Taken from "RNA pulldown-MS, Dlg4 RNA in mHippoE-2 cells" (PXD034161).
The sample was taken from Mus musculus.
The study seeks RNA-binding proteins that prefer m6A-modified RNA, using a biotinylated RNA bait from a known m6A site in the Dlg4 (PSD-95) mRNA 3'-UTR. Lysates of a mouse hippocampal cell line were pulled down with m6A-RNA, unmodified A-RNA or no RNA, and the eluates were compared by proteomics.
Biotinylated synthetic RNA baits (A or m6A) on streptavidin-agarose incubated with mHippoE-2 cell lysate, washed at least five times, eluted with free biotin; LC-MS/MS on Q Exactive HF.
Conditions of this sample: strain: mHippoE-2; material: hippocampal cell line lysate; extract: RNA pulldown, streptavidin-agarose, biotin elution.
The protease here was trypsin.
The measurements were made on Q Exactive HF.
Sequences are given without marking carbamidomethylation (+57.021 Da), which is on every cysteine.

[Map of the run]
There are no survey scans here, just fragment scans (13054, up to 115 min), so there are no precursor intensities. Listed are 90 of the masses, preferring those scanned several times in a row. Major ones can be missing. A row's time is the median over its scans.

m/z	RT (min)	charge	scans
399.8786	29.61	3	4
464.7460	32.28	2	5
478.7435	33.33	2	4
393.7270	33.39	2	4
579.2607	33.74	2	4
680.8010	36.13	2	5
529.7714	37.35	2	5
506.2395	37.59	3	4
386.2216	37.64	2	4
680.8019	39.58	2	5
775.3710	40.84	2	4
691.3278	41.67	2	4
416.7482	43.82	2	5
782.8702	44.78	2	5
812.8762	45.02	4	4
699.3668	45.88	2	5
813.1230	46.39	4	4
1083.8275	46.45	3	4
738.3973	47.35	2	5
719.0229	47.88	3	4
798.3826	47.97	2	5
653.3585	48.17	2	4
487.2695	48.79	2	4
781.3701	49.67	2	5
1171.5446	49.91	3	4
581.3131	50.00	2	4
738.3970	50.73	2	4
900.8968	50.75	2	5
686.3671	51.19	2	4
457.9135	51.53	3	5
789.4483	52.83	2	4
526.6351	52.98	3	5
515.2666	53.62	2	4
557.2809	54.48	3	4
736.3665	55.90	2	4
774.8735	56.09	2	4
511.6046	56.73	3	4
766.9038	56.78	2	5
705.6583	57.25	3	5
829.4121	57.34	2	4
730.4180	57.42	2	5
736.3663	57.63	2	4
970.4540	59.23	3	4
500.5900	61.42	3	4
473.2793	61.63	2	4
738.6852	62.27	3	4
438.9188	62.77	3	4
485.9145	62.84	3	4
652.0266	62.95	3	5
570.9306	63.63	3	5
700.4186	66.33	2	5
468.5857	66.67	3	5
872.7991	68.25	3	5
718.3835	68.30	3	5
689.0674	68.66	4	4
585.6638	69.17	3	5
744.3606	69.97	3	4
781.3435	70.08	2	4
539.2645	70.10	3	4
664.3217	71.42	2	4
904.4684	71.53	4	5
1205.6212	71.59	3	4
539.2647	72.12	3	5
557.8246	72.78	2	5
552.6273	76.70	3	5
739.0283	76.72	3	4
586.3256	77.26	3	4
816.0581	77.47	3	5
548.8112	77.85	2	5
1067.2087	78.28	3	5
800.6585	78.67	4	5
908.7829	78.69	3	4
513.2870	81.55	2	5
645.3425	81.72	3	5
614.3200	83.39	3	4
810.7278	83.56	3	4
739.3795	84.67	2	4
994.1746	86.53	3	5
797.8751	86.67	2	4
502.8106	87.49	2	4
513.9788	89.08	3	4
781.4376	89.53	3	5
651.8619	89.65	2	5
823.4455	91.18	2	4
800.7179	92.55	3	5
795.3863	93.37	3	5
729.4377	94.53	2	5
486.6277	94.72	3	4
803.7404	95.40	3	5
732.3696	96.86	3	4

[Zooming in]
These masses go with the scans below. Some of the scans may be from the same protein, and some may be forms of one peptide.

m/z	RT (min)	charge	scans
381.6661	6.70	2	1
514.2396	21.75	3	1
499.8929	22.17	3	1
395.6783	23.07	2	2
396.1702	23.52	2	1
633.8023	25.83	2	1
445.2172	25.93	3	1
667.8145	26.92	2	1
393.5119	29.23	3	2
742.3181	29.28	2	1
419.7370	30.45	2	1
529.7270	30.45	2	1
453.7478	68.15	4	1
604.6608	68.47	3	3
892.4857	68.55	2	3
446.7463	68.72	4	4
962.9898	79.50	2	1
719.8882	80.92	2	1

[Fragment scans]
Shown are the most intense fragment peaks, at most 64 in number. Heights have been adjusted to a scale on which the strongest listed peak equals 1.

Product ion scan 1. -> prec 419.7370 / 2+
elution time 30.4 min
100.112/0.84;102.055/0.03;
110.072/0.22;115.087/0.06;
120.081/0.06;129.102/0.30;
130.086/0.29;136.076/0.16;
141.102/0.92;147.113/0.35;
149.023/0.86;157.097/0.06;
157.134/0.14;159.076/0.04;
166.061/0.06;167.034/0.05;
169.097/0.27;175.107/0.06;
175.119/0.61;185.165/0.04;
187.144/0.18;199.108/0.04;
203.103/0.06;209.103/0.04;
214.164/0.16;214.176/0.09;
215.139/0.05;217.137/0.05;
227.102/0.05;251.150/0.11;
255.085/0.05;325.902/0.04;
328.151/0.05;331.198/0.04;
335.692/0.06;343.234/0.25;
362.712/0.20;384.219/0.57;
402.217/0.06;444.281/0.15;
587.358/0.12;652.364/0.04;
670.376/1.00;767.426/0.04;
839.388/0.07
Plausible peptides:
1) APPETPVK, confident
Protein: RNA-binding protein 45 (Rbm45, Q8BHN5)
Annotated peaks: 102.06 -> imm. E | 129.10 -> y1-H2O+ | 130.09 -> y1-NH3+ | 141.10 -> a2+ | 147.11 -> y1+ | 169.10 -> b2+ | 199.11 -> int TP | 227.10 -> int PE | 328.15 -> int PET | 335.69 -> y6++ | 343.23 -> y3+ | 384.22 -> y7++ | 444.28 -> y4+ | 652.36 -> y6-H2O+ | 670.38 -> y6+ | 767.43 -> y7+

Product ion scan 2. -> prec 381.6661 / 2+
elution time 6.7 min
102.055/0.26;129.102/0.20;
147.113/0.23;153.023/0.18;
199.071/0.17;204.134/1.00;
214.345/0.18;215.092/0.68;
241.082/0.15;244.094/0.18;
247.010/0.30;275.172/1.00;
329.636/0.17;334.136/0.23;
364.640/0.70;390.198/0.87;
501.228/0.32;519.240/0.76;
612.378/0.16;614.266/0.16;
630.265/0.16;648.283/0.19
Plausible peptides:
1) NEEDAGK, confident
Protein: Heterogeneous nuclear ribonucleoprotein A/B (Hnrnpab, Q99020)
Annotated peaks: 102.06 -> imm. E | 129.10 -> y1-H2O+ | 147.11 -> y1+ | 204.13 -> y2+ | 244.09 -> b2+ | 275.17 -> y3+ | 390.20 -> y4+ | 501.23 -> y5-H2O+ | 519.24 -> y5+ | 648.28 -> y6+

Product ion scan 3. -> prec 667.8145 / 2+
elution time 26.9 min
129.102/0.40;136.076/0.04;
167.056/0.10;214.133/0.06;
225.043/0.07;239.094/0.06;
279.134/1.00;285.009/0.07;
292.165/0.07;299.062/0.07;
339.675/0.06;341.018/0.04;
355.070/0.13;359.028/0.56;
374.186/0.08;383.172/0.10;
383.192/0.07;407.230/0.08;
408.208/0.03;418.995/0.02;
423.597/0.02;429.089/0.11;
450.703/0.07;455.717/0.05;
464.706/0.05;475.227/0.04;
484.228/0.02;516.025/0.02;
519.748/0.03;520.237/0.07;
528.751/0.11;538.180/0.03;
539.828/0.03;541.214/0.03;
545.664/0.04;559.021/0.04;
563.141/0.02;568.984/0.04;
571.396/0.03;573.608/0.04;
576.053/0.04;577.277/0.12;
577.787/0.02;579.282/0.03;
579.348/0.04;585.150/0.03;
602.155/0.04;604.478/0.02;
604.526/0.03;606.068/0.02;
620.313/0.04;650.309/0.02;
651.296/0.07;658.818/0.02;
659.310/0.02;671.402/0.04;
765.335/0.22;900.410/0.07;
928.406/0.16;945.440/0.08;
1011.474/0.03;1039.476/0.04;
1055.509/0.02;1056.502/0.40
Plausible peptides:
1) RGGHQN(deam)NYKPY, tentative
2) RGGHQNN(deam)YKPY, doubtful
3) RGGHQ(deam)NNYKPY, doubtful
Same sequence; the site is what is uncertain.
Protein: Heterogeneous nuclear ribonucleoprotein A/B (Hnrnpab, Q99020)
Annotated peaks for the leading candidate: 136.08 -> imm. Y | 214.13 -> b2+ | 279.13 -> y2+ | 292.17 -> int YK | 383.17 -> b7++ | 407.23 -> y3+ | 408.21 -> b4+ | 464.71 -> b8++ | 519.75 -> b9-H2O++ | 520.24 -> b9-NH3++ | 528.75 -> b9++ | 577.28 -> b10++ | 651.30 -> b6+ | 658.82 -> precursor-H2O++ | 659.31 -> precursor-NH3++ | 765.34 -> b7+ | 900.41 -> a8+ | 928.41 -> b8+ | 1039.48 -> b9-NH3+ | 1056.50 -> b9+

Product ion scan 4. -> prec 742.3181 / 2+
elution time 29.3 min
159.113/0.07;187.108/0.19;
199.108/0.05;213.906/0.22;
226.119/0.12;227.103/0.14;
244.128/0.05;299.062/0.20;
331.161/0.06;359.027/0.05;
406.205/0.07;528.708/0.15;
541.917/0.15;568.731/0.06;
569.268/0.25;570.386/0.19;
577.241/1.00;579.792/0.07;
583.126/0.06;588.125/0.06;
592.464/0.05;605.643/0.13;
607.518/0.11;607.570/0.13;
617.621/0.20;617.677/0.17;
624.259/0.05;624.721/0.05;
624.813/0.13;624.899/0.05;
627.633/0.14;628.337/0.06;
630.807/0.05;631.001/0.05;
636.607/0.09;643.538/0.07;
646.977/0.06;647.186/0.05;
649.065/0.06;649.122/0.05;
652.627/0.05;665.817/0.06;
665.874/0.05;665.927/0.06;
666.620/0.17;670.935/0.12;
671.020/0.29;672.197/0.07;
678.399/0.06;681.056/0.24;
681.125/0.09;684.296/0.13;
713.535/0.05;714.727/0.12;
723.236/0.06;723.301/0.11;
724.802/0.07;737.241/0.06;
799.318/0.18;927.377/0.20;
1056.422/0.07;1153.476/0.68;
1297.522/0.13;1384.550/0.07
Plausible peptides:
1) VSGSPEQDDYSSGR, confident
Protein: RNA-binding protein 45 (Rbm45, Q8BHN5)
Annotated peaks: 159.11 -> a2+ | 187.11 -> b2+ | 199.11 -> int PE-CO | 226.12 -> b3-H2O+ | 227.10 -> int PE | 244.13 -> b3+ | 331.16 -> b4+ | 406.21 -> y4+ | 528.71 -> y9++ | 568.73 -> y10-NH3++ | 569.27 -> y5+ | 577.24 -> y10++ | 684.30 -> y6+ | 799.32 -> y7+ | 927.38 -> y8+ | 1056.42 -> y9+ | 1153.48 -> y10+ | 1297.52 -> y12+ | 1384.55 -> y13+

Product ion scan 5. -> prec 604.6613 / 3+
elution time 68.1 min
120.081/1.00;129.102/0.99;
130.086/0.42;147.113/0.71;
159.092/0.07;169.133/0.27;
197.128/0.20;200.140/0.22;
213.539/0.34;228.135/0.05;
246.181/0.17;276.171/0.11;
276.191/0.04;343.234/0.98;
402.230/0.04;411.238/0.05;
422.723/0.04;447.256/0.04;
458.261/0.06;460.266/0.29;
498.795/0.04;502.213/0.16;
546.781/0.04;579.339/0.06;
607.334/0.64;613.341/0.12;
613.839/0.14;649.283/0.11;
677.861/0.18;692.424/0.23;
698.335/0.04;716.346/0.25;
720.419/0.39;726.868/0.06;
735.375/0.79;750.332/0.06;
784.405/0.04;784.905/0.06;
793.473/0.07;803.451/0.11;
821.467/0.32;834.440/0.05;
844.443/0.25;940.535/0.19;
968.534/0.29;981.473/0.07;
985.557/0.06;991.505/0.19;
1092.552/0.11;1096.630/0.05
Plausible peptides:
1) RGFVFITFKEEDPVK, confident
Protein: Heterogeneous nuclear ribonucleoprotein A/B (Hnrnpab, Q99020)
Annotated peaks: 120.08 -> imm. F | 129.10 -> y1-H2O+ | 130.09 -> y1-NH3+ | 147.11 -> y1+ | 169.13 -> int PV-CO | 197.13 -> int PV | 246.18 -> y2+ | 276.17 -> int FK | 343.23 -> y3+ | 402.23 -> b7-H2O++ | 411.24 -> b7++ | 422.72 -> y7++ | 458.26 -> y4+ | 460.27 -> b4+ | 502.21 -> int KEED | 546.78 -> y9++ | 579.34 -> a5+ | 607.33 -> b5+ | 613.34 -> b10++ | 613.84 -> b10++ M+1 | 677.86 -> b11++ | 692.42 -> a6+ | 698.34 -> y6-H2O+ | 716.35 -> y6+ | 720.42 -> b6+ | 726.87 -> b12-NH3++ | 735.38 -> b12++ | 793.47 -> a7+ | 803.45 -> b7-H2O+ | 821.47 -> b7+ | 844.44 -> y7+ | 940.54 -> a8+ | 968.53 -> b8+ | 991.51 -> y8+ | 1092.55 -> y9+ | 1096.63 -> b9+

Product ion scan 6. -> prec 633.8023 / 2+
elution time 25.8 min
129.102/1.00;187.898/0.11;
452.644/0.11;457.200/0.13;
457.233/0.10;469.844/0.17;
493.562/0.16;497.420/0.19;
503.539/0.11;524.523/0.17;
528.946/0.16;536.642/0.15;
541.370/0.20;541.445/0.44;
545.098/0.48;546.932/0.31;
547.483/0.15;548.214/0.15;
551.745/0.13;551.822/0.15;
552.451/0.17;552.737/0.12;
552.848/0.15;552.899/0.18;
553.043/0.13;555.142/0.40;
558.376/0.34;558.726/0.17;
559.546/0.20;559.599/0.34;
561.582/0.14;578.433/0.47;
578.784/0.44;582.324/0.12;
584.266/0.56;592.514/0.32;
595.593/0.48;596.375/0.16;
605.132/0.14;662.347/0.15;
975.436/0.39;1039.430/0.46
Plausible peptides:
1) KVGM(ox)SSEQQEK, tentative
Protein: Ankyrin-3 (Ank3, G5E8K5), if the peptide is right
Annotated peaks: 129.10 -> y1-H2O+ | 551.75 -> b10-H2O++ | 975.44 -> y9-CH4SO+ | 1039.43 -> y9+

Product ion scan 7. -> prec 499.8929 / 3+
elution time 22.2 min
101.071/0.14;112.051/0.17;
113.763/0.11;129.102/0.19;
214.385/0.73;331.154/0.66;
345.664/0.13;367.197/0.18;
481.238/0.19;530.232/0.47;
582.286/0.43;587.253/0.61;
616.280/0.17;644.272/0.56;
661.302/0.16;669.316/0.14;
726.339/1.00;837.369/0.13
Plausible peptides:
1) GN(deam)RGSGGGQGSTNYGK, fairly confident
Protein: Heterogeneous nuclear ribonucleoprotein A/B (Hnrnpab, Q99020)
Annotated peaks: 101.07 -> imm. Q | 129.10 -> y1-H2O+ | 367.20 -> y3+ | 481.24 -> y4+ | 530.23 -> b6+ | 582.29 -> y5+ | 587.25 -> b7+ | 616.28 -> a8+ | 644.27 -> b8+ | 669.32 -> y6+ | 726.34 -> y7+ | 837.37 -> y8-NH3+

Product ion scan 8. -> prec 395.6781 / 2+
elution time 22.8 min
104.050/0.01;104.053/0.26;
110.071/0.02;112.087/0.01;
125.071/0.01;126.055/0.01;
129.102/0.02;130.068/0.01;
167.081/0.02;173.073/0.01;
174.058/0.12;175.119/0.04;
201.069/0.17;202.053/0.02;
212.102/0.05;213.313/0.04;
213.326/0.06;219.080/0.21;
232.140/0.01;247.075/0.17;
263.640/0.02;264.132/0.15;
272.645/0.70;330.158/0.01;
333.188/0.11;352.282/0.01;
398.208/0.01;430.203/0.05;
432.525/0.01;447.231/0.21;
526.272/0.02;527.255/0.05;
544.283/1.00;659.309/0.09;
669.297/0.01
Plausible peptides:
1) MDPNTGR, confident
Protein: Heterogeneous nuclear ribonucleoprotein A/B (Hnrnpab, Q99020)
Annotated peaks: 104.05 -> imm. M | 112.09 -> imm. R-NH3 | 175.12 -> y1+ | 212.10 -> int PN | 219.08 -> a2+ | 232.14 -> y2+ | 247.08 -> b2+ | 263.64 -> y5-H2O++ | 264.13 -> y5-NH3++ | 272.65 -> y5++ | 330.16 -> y6++ | 333.19 -> y3+ | 430.20 -> y4-NH3+ | 447.23 -> y4+ | 526.27 -> y5-H2O+ | 527.26 -> y5-NH3+ | 544.28 -> y5+ | 659.31 -> y6+

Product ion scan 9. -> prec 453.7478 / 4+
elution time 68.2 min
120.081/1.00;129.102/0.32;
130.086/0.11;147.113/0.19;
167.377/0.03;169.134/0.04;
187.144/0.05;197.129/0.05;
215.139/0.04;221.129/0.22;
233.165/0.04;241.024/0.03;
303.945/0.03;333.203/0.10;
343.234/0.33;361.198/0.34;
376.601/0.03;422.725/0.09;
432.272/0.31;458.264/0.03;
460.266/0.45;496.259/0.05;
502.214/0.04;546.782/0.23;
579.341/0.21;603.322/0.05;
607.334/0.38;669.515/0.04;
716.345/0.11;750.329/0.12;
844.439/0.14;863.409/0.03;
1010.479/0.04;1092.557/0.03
The same neutral mass as scan 5, at another charge and at about the same time. Recurring here: that scan's y1+, y3+, y4+, y6+, y7+, y7++, y9+ and y9++.
Plausible peptides:
1) RGFVFITFKEEDPVK, confident
Protein: Heterogeneous nuclear ribonucleoprotein A/B (Hnrnpab, Q99020)
Annotated peaks: 120.08 -> imm. F | 129.10 -> y1-H2O+ | 130.09 -> y1-NH3+ | 147.11 -> y1+ | 169.13 -> int PV-CO | 187.14 -> int IT-CO | 197.13 -> int PV | 215.14 -> int IT | 333.20 -> a3+ | 343.23 -> y3+ | 361.20 -> b3+ | 422.73 -> y7++ | 432.27 -> a4+ | 458.26 -> y4+ | 460.27 -> b4+ | 496.26 -> y8++ | 502.21 -> int KEED | 546.78 -> y9++ | 579.34 -> a5+ | 603.32 -> y10++ | 607.33 -> b5+ | 716.35 -> y6+ | 844.44 -> y7+ | 1092.56 -> y9+

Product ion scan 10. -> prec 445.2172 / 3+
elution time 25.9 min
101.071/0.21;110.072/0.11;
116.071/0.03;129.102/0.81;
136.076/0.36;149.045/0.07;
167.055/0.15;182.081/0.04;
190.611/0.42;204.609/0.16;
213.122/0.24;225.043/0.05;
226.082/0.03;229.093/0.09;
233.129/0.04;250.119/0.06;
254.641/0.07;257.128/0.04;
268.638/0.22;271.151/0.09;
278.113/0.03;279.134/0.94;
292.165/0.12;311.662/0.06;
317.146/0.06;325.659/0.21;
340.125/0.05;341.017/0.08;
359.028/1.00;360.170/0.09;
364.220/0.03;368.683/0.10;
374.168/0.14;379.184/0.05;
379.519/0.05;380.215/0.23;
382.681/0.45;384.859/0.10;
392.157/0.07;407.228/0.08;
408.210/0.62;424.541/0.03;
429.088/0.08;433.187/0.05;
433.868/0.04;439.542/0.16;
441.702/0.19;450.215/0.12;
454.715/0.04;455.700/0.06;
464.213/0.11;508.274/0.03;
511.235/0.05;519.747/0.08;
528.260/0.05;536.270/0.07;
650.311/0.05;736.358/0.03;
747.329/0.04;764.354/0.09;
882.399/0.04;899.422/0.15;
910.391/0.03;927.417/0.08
Plausible peptides:
1) RGGHQNNYKPY, confident
Protein: Heterogeneous nuclear ribonucleoprotein A/B (Hnrnpab, Q99020)
Annotated peaks: 101.07 -> imm. Q | 110.07 -> imm. H | 136.08 -> imm. Y | 182.08 -> y1+ | 204.61 -> b4++ | 229.09 -> int NN | 250.12 -> int NY-CO | 268.64 -> b5++ | 271.15 -> b3+ | 278.11 -> int NY | 279.13 -> y2+ | 292.17 -> int YK | 317.15 -> b6-NH3++ | 325.66 -> b6++ | 374.17 -> b7-NH3++ | 380.22 -> a4+ | 382.68 -> b7++ | 392.16 -> int NNY | 407.23 -> y3+ | 408.21 -> b4+ | 439.54 -> precursor-NH3+++ | 455.70 -> b8-NH3++ | 464.21 -> b8++ | 508.27 -> a5+ | 519.75 -> b9-NH3++ | 528.26 -> b9++ | 536.27 -> b5+ | 650.31 -> b6+ | 736.36 -> a7+ | 747.33 -> b7-NH3+ | 764.35 -> b7+ | 899.42 -> a8+ | 910.39 -> b8-NH3+ | 927.42 -> b8+

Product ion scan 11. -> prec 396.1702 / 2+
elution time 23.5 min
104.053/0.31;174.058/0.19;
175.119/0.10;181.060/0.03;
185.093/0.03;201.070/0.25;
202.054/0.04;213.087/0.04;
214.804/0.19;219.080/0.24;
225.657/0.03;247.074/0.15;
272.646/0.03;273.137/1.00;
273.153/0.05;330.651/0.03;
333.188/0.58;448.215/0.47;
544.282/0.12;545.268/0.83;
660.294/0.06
Compared with scan 8, this peptide measures about 0.98 Da heavier. Recurring here: scan 8's b2+, y1+ and y3+. Moved by the same mass, divided by the ion's charge: scan 8's y4+ to 448.22, y5+ to 545.27, y5++ to 273.14, y6+ to 660.29, y6++ to 330.65.
Plausible peptides:
1) MDPN(deam)TGR, confident
Protein: Heterogeneous nuclear ribonucleoprotein A/B (Hnrnpab, Q99020)
Annotated peaks: 104.05 -> imm. M | 175.12 -> y1+ | 185.09 -> int DP-CO | 213.09 -> int DP | 219.08 -> a2+ | 247.07 -> b2+ | 273.14 -> y5++ | 330.65 -> y6++ | 333.19 -> y3+ | 448.22 -> y4+ | 545.27 -> y5+ | 660.29 -> y6+

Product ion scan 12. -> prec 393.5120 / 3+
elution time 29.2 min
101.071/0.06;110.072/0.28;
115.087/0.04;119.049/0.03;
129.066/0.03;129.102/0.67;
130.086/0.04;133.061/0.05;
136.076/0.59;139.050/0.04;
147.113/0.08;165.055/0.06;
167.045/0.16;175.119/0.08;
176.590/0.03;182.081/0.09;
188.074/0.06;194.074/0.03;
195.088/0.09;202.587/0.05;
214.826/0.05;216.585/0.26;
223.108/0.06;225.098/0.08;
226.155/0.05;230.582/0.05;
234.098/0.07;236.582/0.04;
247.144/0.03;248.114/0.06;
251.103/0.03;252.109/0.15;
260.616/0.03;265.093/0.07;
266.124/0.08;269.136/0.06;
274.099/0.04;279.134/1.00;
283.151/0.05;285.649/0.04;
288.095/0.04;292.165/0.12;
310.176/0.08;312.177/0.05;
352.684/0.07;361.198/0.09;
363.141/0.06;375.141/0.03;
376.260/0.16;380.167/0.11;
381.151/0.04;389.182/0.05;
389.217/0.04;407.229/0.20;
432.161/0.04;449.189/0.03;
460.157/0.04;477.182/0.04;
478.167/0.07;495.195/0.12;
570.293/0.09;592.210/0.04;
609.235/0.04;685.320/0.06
Plausible peptides:
1) GGHQ(deam)NNYKPY, tentative
2) GGHQN(deam)NYKPY, doubtful
3) GGHQNN(deam)YKPY, doubtful
Same sequence; the site is what is uncertain.
Protein: Heterogeneous nuclear ribonucleoprotein A/B (Hnrnpab, Q99020)
Annotated peaks for the leading candidate: 110.07 -> imm. H | 136.08 -> imm. Y | 182.08 -> y1+ | 195.09 -> int GH | 226.16 -> int KP | 234.10 -> b3-H2O+ | 252.11 -> b3+ | 279.13 -> y2+ | 285.65 -> y4++ | 292.17 -> int YK | 363.14 -> b4-H2O+ | 381.15 -> b4+ | 389.22 -> y3-H2O+ | 407.23 -> y3+ | 477.18 -> b5-H2O+ | 478.17 -> b5-NH3+ | 495.20 -> b5+ | 570.29 -> y4+ | 592.21 -> b6-NH3+ | 609.24 -> b6+

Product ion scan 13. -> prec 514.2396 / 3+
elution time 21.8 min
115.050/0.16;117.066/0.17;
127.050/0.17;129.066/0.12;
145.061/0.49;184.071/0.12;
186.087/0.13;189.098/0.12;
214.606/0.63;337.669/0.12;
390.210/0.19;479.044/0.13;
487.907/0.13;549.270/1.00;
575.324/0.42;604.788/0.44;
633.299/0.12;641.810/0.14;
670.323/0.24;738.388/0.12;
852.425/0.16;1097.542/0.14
Plausible peptides:
1) GSGGGQGSTNYGKSQR, confident
Protein: Heterogeneous nuclear ribonucleoprotein A/B (Hnrnpab, Q99020)
Annotated peaks: 115.05 -> int GG | 117.07 -> a2+ | 127.05 -> b2-H2O+ | 145.06 -> b2+ | 184.07 -> b3-H2O+ | 186.09 -> int GQ | 390.21 -> y3+ | 549.27 -> y10++ | 575.32 -> y5+ | 604.79 -> y11-NH3++ | 633.30 -> y12-NH3++ | 641.81 -> y12++ | 670.32 -> y13++ | 738.39 -> y6+ | 852.43 -> y7+ | 1097.54 -> y10+

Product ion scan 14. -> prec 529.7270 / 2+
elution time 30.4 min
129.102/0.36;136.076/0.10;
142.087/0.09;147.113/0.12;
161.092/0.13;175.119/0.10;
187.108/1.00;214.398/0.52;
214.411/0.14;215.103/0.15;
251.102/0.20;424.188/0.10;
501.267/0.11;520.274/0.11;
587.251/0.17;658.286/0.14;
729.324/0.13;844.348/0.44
Plausible peptides:
1) DVDSAYM(ox)NK, leaning
Protein: Keratin, type II cytoskeletal 75 (Krt75, Q8BGZ7) (or a close relative), a common contaminant, if the peptide is right
Annotated peaks: 129.10 -> y1-H2O+ | 136.08 -> imm. Y | 147.11 -> y1+ | 187.11 -> a2+ | 215.10 -> b2+ | 729.32 -> y6+ | 844.35 -> y7+

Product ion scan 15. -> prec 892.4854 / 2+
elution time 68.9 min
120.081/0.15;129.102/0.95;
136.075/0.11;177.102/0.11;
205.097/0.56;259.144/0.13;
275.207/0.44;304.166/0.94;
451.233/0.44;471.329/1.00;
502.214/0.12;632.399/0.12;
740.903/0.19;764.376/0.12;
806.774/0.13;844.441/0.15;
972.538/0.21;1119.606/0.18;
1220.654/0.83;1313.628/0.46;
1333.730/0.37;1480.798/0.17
Plausible peptides:
1) GFVFITFKEEDPVKK, confident
Protein: Heterogeneous nuclear ribonucleoprotein A/B (Hnrnpab, Q99020)
Annotated peaks: 120.08 -> imm. F | 129.10 -> y1-H2O+ | 177.10 -> a2+ | 205.10 -> b2+ | 275.21 -> y2+ | 304.17 -> b3+ | 451.23 -> b4+ | 471.33 -> y4+ | 502.21 -> int KEED | 740.90 -> y12++ | 844.44 -> y7+ | 972.54 -> y8+ | 1119.61 -> y9+ | 1220.65 -> y10+ | 1313.63 -> b11+ | 1333.73 -> y11+ | 1480.80 -> y12+

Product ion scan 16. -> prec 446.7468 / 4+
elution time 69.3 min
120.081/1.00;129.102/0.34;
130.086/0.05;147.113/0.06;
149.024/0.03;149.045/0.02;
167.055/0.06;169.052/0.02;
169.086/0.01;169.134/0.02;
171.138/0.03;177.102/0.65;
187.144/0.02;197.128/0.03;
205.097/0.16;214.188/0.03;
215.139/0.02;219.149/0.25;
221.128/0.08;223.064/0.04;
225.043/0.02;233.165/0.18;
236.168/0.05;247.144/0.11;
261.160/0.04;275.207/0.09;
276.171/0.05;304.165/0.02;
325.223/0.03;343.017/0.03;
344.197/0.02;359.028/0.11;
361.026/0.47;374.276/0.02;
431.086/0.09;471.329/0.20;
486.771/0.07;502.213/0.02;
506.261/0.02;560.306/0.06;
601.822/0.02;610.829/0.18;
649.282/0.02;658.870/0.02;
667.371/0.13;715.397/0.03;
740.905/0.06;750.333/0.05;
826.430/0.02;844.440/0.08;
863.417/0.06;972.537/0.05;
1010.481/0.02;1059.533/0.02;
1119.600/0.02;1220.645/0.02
Same neutral mass as scan 15, in a different charge state and at about the same time. Shared peaks include scan 15's b3+, y2+, y4+, y7+, y8+, y9+, y10+ and y12++.
Plausible peptides:
1) GFVFITFKEEDPVKK, confident
Protein: Heterogeneous nuclear ribonucleoprotein A/B (Hnrnpab, Q99020)
Annotated peaks: 120.08 -> imm. F | 129.10 -> y1-H2O+ | 130.09 -> y1-NH3+ | 147.11 -> y1+ | 169.13 -> int PV-CO | 177.10 -> a2+ | 187.14 -> int IT-CO | 197.13 -> int PV | 205.10 -> b2+ | 215.14 -> int IT | 219.15 -> int FV-CO | 233.17 -> int FI-CO | 236.17 -> y4++ | 247.14 -> int FV | 261.16 -> int FI | 275.21 -> y2+ | 276.17 -> a3+ | 304.17 -> b3+ | 325.22 -> int PVK | 374.28 -> y3+ | 471.33 -> y4+ | 486.77 -> y8++ | 502.21 -> int KEED | 506.26 -> int TFKE | 560.31 -> y9++ | 601.82 -> y10-H2O++ | 610.83 -> y10++ | 667.37 -> y11++ | 715.40 -> y6+ | 740.91 -> y12++ | 826.43 -> y7-H2O+ | 844.44 -> y7+ | 972.54 -> y8+ | 1119.60 -> y9+ | 1220.65 -> y10+

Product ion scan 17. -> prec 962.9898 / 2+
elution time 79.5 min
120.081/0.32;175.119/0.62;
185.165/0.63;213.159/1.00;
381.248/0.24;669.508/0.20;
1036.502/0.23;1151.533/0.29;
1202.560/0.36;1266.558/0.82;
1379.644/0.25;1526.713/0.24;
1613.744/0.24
Plausible peptides:
1) IVVSFLDDGSNM(ox)TELIR, confident
Protein: RNA-binding protein 45 (Rbm45, Q8BHN5)
Annotated peaks: 120.08 -> imm. F | 175.12 -> y1+ | 185.17 -> a2+ | 213.16 -> b2+ | 381.25 -> b4-H2O+ | 1036.50 -> y9+ | 1151.53 -> y10+ | 1202.56 -> y11-CH4SO+ | 1266.56 -> y11+ | 1379.64 -> y12+ | 1526.71 -> y13+ | 1613.74 -> y14+

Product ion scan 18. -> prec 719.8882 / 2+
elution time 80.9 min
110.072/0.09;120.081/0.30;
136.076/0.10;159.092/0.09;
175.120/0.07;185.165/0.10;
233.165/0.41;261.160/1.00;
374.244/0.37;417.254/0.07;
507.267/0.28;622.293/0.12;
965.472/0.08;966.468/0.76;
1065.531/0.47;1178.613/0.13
Plausible peptides:
1) LFLVGSSLN(deam)GFGAR, fairly confident
Protein: Poly(A) RNA polymerase GLD2 (Tent2, Q91YI6)
Annotated peaks: 120.08 -> imm. F | 175.12 -> y1+ | 233.17 -> a2+ | 261.16 -> b2+ | 374.24 -> b3+ | 507.27 -> y5+ | 622.29 -> y6+ | 966.47 -> y10+ | 1065.53 -> y11+ | 1178.61 -> y12+

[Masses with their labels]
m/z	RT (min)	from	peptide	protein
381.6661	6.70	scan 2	NEEDAGK	Hnrnpab
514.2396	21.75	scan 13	GSGGGQGSTNYGKSQR	Hnrnpab
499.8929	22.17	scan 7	GN(deam)RGSGGGQGSTNYGK	Hnrnpab
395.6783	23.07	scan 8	MDPNTGR	Hnrnpab
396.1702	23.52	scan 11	MDPN(deam)TGR	Hnrnpab
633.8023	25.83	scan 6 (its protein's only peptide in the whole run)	KVGM(ox)SSEQQEK (uncertain)	Ank3, if the peptide is right (rests on one peptide)
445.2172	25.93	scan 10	RGGHQNNYKPY	Hnrnpab
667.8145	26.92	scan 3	RGGHQN(deam)NYKPY (site uncertain)	Hnrnpab
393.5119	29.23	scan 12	GGHQ(deam)NNYKPY (site uncertain)	Hnrnpab
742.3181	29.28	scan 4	VSGSPEQDDYSSGR	Rbm45
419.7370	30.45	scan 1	APPETPVK	Rbm45
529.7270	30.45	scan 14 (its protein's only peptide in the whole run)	DVDSAYM(ox)NK (uncertain)	Krt75 (or a close relative), a contaminant, if the peptide is right (rests on one peptide)
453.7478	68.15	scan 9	RGFVFITFKEEDPVK	Hnrnpab
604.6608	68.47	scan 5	RGFVFITFKEEDPVK	Hnrnpab
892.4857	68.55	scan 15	GFVFITFKEEDPVKK	Hnrnpab
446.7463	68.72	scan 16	GFVFITFKEEDPVKK	Hnrnpab
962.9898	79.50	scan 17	IVVSFLDDGSNM(ox)TELIR	Rbm45
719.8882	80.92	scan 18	LFLVGSSLN(deam)GFGAR	Tent2

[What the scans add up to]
- Scans 1, 4 and 17: 3 peptides of RNA-binding protein 45 (Rbm45, Q8BHN5). These scans cover residues 196-209, 317-333 and 384-391 of its 476 residues.
- Scans 2, 3, 5, 7, 8, 9, 10, 11, 12, 13, 15 and 16: 8 peptides of Heterogeneous nuclear ribonucleoprotein A/B (Hnrnpab, Q99020). These scans cover residues 70-76, 108-114, 200-215 and 256-285 of its 285 residues.